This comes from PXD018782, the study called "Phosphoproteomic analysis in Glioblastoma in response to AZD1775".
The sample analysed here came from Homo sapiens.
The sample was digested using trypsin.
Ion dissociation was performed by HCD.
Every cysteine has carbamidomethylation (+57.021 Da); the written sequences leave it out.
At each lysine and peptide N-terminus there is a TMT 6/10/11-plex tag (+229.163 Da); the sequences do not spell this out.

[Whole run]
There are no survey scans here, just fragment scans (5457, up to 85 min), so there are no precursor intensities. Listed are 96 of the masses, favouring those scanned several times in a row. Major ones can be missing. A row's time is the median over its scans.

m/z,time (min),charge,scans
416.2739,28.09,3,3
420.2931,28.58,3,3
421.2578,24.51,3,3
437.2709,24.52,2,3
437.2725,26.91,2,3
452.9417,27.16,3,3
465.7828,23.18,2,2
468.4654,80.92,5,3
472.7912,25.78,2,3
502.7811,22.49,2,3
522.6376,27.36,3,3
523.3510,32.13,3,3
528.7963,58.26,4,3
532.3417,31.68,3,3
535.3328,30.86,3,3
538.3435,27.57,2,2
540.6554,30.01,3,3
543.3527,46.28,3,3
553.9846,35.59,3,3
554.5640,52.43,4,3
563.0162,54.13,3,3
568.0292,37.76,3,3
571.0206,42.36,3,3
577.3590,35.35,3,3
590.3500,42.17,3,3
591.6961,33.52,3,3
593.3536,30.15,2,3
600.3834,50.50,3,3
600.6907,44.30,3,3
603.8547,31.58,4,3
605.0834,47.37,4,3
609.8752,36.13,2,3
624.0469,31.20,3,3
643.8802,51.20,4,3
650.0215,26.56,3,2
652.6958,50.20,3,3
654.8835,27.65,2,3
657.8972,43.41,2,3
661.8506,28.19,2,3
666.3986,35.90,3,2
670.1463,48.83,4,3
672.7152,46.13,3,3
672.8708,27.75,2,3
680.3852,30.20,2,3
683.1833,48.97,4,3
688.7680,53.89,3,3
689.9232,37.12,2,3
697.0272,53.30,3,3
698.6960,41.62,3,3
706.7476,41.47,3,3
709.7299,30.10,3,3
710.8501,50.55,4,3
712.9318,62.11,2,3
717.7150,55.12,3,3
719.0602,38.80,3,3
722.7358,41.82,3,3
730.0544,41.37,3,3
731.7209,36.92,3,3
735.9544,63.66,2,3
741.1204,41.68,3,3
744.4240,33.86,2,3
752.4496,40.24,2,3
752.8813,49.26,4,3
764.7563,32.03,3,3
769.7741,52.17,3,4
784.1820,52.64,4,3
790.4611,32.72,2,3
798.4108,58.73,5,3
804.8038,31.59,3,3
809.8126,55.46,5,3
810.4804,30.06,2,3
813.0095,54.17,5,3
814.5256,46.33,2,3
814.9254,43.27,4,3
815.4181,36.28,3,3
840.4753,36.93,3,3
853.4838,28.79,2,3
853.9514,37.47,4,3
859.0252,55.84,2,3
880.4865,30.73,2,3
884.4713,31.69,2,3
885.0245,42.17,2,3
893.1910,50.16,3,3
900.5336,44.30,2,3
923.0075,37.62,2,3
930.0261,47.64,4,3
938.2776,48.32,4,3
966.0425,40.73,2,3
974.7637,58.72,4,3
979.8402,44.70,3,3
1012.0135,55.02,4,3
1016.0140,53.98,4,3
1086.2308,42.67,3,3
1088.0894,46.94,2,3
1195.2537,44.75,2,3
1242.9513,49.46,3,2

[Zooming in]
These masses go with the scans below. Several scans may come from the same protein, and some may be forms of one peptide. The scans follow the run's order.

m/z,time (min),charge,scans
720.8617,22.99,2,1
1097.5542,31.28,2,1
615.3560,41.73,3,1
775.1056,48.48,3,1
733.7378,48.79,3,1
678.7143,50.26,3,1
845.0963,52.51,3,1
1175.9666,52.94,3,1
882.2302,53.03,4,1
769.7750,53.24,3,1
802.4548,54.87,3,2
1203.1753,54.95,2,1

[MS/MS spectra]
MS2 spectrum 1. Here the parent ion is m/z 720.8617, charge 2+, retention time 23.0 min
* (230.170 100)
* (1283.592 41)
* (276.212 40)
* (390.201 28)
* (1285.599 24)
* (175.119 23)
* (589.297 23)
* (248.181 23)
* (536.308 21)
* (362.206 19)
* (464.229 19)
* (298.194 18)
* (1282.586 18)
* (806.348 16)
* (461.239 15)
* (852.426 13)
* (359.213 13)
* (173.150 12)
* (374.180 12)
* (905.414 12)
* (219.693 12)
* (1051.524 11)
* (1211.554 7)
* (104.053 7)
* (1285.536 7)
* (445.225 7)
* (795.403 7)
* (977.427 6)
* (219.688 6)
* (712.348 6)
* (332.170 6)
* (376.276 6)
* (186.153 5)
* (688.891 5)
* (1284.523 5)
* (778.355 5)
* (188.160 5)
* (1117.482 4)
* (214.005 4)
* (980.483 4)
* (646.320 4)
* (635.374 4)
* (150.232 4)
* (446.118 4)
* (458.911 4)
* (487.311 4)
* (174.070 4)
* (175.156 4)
Ion assignments:
intact tag	230.170
b_1	390.201
b_3	589.297
y_2	536.308
a_1	362.206
b_5	806.348
b_2	461.239
y_5	852.426
b_6	905.414
y_7	1051.524
y_4	795.403
p-17^2+	712.348
y_1	376.276
a_5	778.355
y_6	980.483
b_4	646.320
y_3	635.374
Ranking:
#1 CAQGCVCK: 99%

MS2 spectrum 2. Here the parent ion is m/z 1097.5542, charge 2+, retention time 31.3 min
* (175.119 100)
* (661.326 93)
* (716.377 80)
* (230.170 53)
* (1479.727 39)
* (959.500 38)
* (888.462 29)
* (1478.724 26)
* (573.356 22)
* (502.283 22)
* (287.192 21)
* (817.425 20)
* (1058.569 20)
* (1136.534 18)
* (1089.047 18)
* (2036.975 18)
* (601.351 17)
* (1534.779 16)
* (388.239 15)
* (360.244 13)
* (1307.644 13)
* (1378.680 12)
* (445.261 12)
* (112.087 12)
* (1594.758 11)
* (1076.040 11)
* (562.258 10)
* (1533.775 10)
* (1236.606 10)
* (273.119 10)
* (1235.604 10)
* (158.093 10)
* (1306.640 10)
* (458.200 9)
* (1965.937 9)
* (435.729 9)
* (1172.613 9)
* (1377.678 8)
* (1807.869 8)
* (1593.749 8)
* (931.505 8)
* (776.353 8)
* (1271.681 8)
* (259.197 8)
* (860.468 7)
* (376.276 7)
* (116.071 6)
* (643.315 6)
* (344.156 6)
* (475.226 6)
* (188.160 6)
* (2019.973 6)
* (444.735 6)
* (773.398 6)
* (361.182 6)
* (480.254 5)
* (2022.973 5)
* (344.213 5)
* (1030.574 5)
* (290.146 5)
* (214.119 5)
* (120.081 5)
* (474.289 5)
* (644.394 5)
Ion assignments:
y_1	175.119
y_6	661.326
b_6	716.377
intact tag	230.170
y_15 iso1	1479.727
b_9	959.500
b_8	888.462
y_15	1478.724
a_5	573.356
b_4	502.283
b_1	287.192
b_7	817.425
b_10	1058.569
y_11	1136.534
p-17^2+	1089.047
b_5	601.351
b_15 iso1	1534.779
b_2	388.239
a_2	360.244
y_13 iso1	1307.644
y_14 iso1	1378.680
b_3	445.261
immonium R-17	112.087
y_16 iso1	1594.758
y_5	562.258
b_15	1533.775
y_12 iso1	1236.606
y_2-17	273.119
y_12	1235.604
y_1-17	158.093
y_13	1306.640
y_4-17	458.200
b_12	1172.613
y_14	1377.678
y_16	1593.749
a_9	931.505
y_7	776.353
b_13	1271.681
a_1	259.197
a_8	860.468
y_6-18	643.315
y_3-17	344.156
y_4	475.226
b_20	2019.973
y_3	361.182
a_10	1030.574
y_2	290.146
int. GGV	214.119
immonium F	120.081
a_4	474.289
Ranking:
#1 GTGGVDTAAVGGVFDVSNADR: 99%

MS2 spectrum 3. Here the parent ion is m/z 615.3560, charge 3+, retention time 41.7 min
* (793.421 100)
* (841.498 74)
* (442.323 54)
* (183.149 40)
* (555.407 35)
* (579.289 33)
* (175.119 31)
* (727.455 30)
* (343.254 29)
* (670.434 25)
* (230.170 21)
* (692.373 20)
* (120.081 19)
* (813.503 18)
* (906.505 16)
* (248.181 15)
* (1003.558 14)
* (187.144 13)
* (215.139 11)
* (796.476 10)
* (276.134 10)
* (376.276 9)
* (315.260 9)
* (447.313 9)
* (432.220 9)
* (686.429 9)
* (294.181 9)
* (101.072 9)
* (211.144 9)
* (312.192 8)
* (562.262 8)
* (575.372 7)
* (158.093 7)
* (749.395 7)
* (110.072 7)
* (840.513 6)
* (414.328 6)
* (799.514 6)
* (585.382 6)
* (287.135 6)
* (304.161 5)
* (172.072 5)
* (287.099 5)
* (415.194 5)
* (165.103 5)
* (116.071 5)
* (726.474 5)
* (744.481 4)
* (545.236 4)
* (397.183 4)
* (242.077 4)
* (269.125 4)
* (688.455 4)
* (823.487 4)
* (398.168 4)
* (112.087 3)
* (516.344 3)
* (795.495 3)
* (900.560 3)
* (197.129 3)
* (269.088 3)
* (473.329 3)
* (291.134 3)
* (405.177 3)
Ion assignments: no assignments
Ranking: not identified
Part of the spectrum fits: LVINGNPITIFQER, 3+, precursor 615.03. Ions: y_1 175.119, y_2 304.161, y_3 432.220, b_2 442.323, b_3 555.407, y_4 579.289, y_5 692.373, b_5 726.474, y_6 793.421, b_6 840.513, y_7 906.505, y_8 1003.558

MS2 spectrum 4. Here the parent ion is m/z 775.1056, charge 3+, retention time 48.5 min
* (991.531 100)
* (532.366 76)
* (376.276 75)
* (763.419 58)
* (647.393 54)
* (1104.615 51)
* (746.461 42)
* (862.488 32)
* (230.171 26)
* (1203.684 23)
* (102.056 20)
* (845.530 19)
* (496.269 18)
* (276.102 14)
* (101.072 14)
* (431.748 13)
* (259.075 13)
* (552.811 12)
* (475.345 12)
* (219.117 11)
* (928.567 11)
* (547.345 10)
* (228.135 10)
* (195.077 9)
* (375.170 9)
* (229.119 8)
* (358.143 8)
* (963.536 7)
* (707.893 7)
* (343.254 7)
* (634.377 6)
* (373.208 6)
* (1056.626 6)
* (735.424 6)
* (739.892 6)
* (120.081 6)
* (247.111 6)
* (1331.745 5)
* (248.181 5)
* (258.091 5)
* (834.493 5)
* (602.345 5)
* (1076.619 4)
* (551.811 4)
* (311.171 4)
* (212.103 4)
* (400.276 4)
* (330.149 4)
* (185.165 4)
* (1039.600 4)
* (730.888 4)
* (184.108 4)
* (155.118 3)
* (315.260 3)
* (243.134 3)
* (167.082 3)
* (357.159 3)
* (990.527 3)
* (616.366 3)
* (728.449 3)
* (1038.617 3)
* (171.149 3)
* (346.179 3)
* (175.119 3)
Ion assignments:
b_7	991.531
y_3	532.366
y_1	376.276
b_5	763.419
y_4	647.393
b_8	1104.615
y_5	746.461
b_6	862.488
intact tag	230.171
b_9	1203.684
immonium E	102.056
y_6	845.530
int. QM(+15.99)	276.102
immonium Q	101.072
y_2	475.345
int. M(+15.99)V-28	219.117
y_7-64	928.567
b_3	547.345
int. VQ	228.135
int. VQM(+15.99)	375.170
int. EV	229.119
a_7	963.536
b_1	343.254
b_4	634.377
y_8-64	1056.626
a_5	735.424
immonium F	120.081
int. M(+15.99)V	247.111
b_10	1331.745
a_6	834.493
a_8	1076.619
y_8-18^2+	551.811
b_2	400.276
a_1	315.260
int. EL	243.134
b_4-18	616.366
y_5-18	728.449
int. M(+15.99)VV	346.179
Ranking:
#1 LGFSEVELVQM(+15.99)VVDGVK: 99%

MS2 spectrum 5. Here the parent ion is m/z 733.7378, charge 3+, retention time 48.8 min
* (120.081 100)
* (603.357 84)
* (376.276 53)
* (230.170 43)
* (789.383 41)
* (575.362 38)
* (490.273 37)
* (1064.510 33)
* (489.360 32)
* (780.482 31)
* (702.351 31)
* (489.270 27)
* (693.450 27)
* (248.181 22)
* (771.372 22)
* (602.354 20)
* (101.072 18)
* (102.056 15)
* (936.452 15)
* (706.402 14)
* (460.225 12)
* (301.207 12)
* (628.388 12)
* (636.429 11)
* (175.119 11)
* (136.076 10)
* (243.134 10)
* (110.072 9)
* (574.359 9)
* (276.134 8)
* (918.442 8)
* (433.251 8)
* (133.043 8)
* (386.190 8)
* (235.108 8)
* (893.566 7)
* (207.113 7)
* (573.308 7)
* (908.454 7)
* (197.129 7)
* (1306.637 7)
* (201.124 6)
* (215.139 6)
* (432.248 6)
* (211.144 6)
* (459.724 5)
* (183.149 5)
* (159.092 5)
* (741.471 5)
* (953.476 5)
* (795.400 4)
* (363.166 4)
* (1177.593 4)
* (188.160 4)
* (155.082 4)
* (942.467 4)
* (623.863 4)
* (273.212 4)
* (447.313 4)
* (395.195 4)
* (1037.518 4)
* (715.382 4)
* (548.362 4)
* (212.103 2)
Ion assignments:
immonium F	120.081
y_1	376.276
intact tag	230.170
b_5	789.383
b_7	1064.510
y_2	489.360
y_5	780.482
b_4	702.351
y_4	693.450
b_5-18	771.372
immonium Q	101.072
immonium E	102.056
b_6	936.452
b_2	460.225
y_3	636.429
int. LE	243.134
int. FQ	276.134
b_6-18	918.442
int. SF	235.108
y_6	893.566
int. SF-28	207.113
b_3	573.308
a_6	908.454
b_9	1306.637
int. IS	201.124
int. LE-28	215.139
int. SFQ	363.166
b_8	1177.593
y_9-17^2+	623.863
Ranking:
#1 DDLESFQLEISGFLK: 99%

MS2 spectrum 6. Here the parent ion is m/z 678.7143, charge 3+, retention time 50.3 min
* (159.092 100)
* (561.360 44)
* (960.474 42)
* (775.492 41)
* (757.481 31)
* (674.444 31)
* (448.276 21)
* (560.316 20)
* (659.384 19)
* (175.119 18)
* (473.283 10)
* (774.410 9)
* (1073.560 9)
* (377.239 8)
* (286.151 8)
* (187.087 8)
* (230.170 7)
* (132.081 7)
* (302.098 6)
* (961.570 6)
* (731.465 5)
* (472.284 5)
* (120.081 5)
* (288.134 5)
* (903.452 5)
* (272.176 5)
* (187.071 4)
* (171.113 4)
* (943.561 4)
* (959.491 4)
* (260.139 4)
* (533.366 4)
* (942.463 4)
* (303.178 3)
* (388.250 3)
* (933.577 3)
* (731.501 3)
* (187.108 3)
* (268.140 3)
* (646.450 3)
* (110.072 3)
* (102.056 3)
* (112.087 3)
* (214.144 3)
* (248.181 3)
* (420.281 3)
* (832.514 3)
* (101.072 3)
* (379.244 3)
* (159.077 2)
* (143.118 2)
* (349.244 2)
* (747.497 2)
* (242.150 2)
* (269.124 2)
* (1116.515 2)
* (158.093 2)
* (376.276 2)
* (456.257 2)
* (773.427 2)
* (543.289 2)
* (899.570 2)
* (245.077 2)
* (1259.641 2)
Ion assignments:
immonium W	159.092
b_3	561.360
y_9	960.474
b_5	775.492
b_5-18	757.481
b_4	674.444
b_2	448.276
y_5	560.316
y_6	659.384
y_1	175.119
y_4	473.283
y_7	774.410
y_10	1073.560
b_1	377.239
y_2-17	286.151
intact tag	230.170
int. GEN(+0.98)	302.098
b_6	961.570
immonium F	120.081
int. TW	288.134
y_8	903.452
int. GE	187.071
int. IG	171.113
b_6-18	943.561
int. TW-28	260.139
a_3	533.366
y_9-18	942.463
y_2	303.178
a_6	933.577
int. VS	187.108
a_4	646.450
immonium E	102.056
immonium R-17	112.087
a_2	420.281
immonium Q	101.072
int. GE-28	159.077
int. IG-28	143.118
a_1	349.244
a_5	747.497
int. LQ	242.150
y_1-17	158.093
y_4-17	456.257
y_5-17	543.289
int. EN(+0.98)	245.077
y_11	1259.641
Ranking:
#1 FALITWIGEN(+0.98)VSGLQR: 99%

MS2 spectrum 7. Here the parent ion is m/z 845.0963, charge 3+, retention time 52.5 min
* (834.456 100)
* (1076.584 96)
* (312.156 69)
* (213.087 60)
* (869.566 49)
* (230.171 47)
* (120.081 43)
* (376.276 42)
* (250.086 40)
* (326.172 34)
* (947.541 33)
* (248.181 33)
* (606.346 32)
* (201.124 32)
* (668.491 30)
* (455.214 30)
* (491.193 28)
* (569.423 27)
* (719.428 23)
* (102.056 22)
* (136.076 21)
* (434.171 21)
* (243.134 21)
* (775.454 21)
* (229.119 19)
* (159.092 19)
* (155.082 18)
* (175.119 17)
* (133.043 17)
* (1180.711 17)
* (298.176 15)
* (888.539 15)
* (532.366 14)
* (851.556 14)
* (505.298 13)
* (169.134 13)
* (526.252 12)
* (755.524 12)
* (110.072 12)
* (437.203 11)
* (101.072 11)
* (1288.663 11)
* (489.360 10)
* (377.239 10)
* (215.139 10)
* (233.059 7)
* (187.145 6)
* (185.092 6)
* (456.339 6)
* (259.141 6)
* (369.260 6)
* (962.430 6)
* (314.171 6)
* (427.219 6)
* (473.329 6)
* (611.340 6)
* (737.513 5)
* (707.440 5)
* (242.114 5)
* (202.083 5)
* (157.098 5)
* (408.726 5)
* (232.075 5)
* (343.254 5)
Ion assignments:
b_5	834.456
b_7	1076.584
intact tag	230.171
immonium F	120.081
y_2	250.086
int. PDI	326.172
b_6	947.541
b_3	606.346
int. DIEP	455.214
y_5	491.193
b_4	719.428
immonium E	102.056
y_4	434.171
immonium C(cam)	133.043
b_2	505.298
int. PDIEA	526.252
immonium Q	101.072
b_9	1288.663
b_1	377.239
int. IEA	314.171
int. GPS	242.114
y_2-18	232.075
Ranking:
#1 FQTIDIEPDIEALLSQGPSCA: 99%

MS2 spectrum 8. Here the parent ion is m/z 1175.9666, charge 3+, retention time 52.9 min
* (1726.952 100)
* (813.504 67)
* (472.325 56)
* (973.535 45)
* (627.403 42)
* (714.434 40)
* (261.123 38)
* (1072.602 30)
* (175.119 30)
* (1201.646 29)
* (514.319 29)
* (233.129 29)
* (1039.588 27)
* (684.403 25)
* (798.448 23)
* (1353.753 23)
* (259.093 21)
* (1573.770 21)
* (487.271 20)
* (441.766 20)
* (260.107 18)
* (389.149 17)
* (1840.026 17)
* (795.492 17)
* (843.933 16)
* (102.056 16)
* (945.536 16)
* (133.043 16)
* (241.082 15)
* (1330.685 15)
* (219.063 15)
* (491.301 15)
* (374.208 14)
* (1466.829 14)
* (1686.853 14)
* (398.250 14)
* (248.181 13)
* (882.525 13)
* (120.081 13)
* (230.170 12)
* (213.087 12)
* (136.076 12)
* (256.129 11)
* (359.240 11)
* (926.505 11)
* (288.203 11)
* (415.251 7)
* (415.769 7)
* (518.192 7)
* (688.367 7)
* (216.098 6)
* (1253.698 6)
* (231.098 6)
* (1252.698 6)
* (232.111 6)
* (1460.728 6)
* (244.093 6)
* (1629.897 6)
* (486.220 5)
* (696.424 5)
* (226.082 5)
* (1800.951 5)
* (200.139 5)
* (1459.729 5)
Ion assignments:
y_15	1726.952
b_6	813.504
y_4	472.325
b_7	973.535
b_4	627.403
b_5	714.434
int. PY	261.123
b_8	1072.602
y_1	175.119
b_9	1201.646
b_3	514.319
int. PY-28	233.129
y_9	1039.588
y_6	684.403
y_7	798.448
y_12	1353.753
int. EE	259.093
b_12	1573.770
int. VC	260.107
int. CVE	389.149
y_16	1840.026
b_6-18	795.492
immonium E	102.056
a_7	945.536
immonium C(cam)	133.043
int. EE-18	241.082
b_10	1330.685
int. IPY	374.208
y_13	1466.829
b_13	1686.853
intact tag	230.170
int. PD	213.087
immonium Y	136.076
y_3	359.240
y_8	926.505
y_2	288.203
b_2	415.251
int. CVEE	518.192
int. PYITNV	688.367
int. TN	216.098
y_11 iso1	1253.698
int. EE-28	231.098
y_11	1252.698
int. VC-28	232.111
b_11 iso1	1460.728
int. EN	244.093
y_14	1629.897
int. EENI	486.220
b_5-18	696.424
int. EN-18	226.082
b_11	1459.729
Ranking:
#1 GQVLSVCVEEENIIPYITNVLQNPDLALR: 99%

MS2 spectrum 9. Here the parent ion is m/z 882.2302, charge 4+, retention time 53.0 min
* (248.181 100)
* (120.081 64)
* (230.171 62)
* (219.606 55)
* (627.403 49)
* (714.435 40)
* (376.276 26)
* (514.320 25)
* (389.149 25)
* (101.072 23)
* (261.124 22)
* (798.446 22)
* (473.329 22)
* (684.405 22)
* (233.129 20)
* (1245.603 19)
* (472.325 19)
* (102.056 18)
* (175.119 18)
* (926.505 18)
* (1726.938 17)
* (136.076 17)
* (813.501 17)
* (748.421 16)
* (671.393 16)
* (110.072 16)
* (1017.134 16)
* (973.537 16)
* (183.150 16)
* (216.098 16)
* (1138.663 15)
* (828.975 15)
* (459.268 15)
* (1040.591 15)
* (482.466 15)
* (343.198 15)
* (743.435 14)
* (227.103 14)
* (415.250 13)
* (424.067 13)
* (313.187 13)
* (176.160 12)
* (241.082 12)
The same neutral mass as scan 8, at another charge and at about the same time. Recurring here: scan 8's b_6, b_7, y_1, y_4, y_6, y_7, y_8 and y_15.
Ion assignments:
intact tag	230.171
b_4	627.403
b_5	714.435
b_3	514.320
int. CVE	389.149
immonium Q	101.072
y_7	798.446
y_6	684.405
y_4	472.325
immonium E	102.056
y_1	175.119
y_8	926.505
y_15	1726.938
immonium Y	136.076
b_6	813.501
b_7	973.537
y_10	1138.663
b_2	415.250
Ranking:
#1 GQVLSVCVEEENIIPYITNVLQNPDLALR: 90%

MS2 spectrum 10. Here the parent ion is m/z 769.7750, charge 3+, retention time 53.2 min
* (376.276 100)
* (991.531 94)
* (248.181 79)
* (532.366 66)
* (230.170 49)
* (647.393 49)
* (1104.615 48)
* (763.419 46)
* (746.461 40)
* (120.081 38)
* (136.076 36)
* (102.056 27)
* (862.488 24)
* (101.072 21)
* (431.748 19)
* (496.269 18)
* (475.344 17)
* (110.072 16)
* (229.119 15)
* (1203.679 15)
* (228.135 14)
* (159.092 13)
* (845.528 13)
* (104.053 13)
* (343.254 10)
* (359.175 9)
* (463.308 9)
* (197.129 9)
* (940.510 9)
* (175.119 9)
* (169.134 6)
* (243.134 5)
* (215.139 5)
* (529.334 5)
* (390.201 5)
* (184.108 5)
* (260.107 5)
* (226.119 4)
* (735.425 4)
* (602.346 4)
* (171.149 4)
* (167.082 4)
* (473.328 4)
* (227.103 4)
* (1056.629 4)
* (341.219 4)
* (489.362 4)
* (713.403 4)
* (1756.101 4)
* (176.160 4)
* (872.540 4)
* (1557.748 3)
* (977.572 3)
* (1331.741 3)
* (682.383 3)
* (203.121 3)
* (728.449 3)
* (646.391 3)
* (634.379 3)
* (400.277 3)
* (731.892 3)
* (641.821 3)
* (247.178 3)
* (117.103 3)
Relative to scan 4, this peptide measures about 15.99 Da lighter. Shared peaks include that scan's b_9, b_10, y_1, y_2, y_3, y_4, y_5 and y_6.
Ion assignments:
y_1	376.276
b_7	991.531
y_3	532.366
intact tag	230.170
y_4	647.393
b_8	1104.615
b_5	763.419
y_5	746.461
immonium F	120.081
immonium E	102.056
b_6	862.488
immonium Q	101.072
y_2	475.344
int. EV	229.119
b_9	1203.679
int. VQ	228.135
y_6	845.528
immonium M	104.053
b_1	343.254
int. VQM	359.175
int. EL	243.134
int. EL-28	215.139
b_3-18	529.334
int. QM	260.107
a_5	735.425
int. LVQ	341.219
b_10	1331.741
y_5-18	728.449
b_4	634.379
b_2	400.277
Ranking:
#1 LGFSEVELVQMVVDGVK: 99%

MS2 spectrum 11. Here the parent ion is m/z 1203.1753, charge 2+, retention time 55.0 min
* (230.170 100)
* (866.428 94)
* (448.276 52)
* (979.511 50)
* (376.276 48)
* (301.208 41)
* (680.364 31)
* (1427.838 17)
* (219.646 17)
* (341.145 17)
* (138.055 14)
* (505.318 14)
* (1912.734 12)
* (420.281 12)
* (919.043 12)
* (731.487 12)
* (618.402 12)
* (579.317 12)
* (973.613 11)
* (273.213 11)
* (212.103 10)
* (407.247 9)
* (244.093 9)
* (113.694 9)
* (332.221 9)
Ion assignments:
intact tag	230.170
b_6	866.428
b_2	448.276
b_7	979.511
y_1	376.276
b_1	301.208
b_4	680.364
int. PNE	341.145
y_2	505.318
a_2	420.281
y_4	731.487
y_3	618.402
b_3	579.317
y_6	973.613
a_1	273.213
int. PN	212.103
int. NE	244.093
Ranking:
#1 AFMTADLPNELIELLEK: 99%

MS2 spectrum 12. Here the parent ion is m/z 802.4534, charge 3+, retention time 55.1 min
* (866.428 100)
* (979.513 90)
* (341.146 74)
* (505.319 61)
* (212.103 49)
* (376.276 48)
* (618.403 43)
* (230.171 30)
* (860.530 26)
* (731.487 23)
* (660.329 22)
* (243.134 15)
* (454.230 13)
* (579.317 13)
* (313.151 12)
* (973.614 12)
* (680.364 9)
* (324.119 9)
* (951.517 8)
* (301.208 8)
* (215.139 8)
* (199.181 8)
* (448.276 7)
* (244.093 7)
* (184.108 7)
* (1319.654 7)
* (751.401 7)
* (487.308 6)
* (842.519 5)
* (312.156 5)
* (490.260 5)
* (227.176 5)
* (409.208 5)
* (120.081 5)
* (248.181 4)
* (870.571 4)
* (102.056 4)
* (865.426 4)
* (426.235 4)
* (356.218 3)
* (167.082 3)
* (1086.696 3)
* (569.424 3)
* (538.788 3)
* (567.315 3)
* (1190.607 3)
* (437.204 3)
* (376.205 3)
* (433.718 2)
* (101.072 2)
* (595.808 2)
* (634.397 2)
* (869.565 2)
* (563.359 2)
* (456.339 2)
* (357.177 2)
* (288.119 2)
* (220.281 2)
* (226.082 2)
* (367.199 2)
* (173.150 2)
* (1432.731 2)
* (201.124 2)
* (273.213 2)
Same neutral mass as scan 11, in a different charge state and at about the same time. The peaks in common include that scan's b_4, b_6, b_7, y_1, y_2, y_3, y_4 and y_6.
Ion assignments:
b_6	866.428
b_7	979.513
int. PNE	341.146
y_2	505.319
int. PN	212.103
y_1	376.276
y_3	618.403
intact tag	230.171
y_5	860.530
y_4	731.487
int. EL	243.134
int. LPNE	454.230
b_3	579.317
y_6	973.614
b_4	680.364
a_7	951.517
b_1	301.208
int. EL-28	215.139
int. LI-28	199.181
b_2	448.276
int. NE	244.093
int. PN-28	184.108
b_10	1319.654
b_5	751.401
y_6^2+	487.308
y_5-18	842.519
int. LI	227.176
immonium F	120.081
immonium E	102.056
int. ELI	356.218
y_7	1086.696
int. PNELI	567.315
b_9	1190.607
int. NEL	357.177
int. TAD	288.119
int. NE-18	226.082
b_11	1432.731
a_1	273.213
Ranking:
#1 AFMTADLPNELIELLEK: 99%

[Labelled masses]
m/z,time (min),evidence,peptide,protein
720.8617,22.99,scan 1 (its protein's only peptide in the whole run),CAQGCVCK,MT1E (or a close relative) (rests on one peptide)
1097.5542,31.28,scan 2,GTGGVDTAAVGGVFDVSNADR,CKB
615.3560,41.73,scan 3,no label,-
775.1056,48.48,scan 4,LGFSEVELVQM(+15.99)VVDGVK,CKB
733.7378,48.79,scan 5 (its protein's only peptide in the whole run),DDLESFQLEISGFLK,FAM98B (rests on one peptide)
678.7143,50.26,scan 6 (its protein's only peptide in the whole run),FALITWIGEN(+0.98)VSGLQR,COTL1 (rests on one peptide)
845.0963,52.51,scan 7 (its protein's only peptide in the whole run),FQTIDIEPDIEALLSQGPSCA,GPX1 (rests on one peptide)
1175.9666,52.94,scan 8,GQVLSVCVEEENIIPYITNVLQNPDLALR,CLTC
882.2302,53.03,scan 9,GQVLSVCVEEENIIPYITNVLQNPDLALR,CLTC
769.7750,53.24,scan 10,LGFSEVELVQMVVDGVK,CKB
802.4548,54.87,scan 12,AFMTADLPNELIELLEK,CLTC (or a close relative)
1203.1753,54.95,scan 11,AFMTADLPNELIELLEK,CLTC (or a close relative)

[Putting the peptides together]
- Scans 2, 4 and 10: 2 peptides of Creatine kinase B-type (CKB, P12277). These scans cover residues 321-358 of its 381 residues.
- Scans 8, 9, 11 and 12: 2 peptides of Clathrin heavy chain 1 (CLTC, Q00610). These scans cover residues 322-350 and 994-1010 of its 1675 residues. 1 of the peptides could also come from a close relative.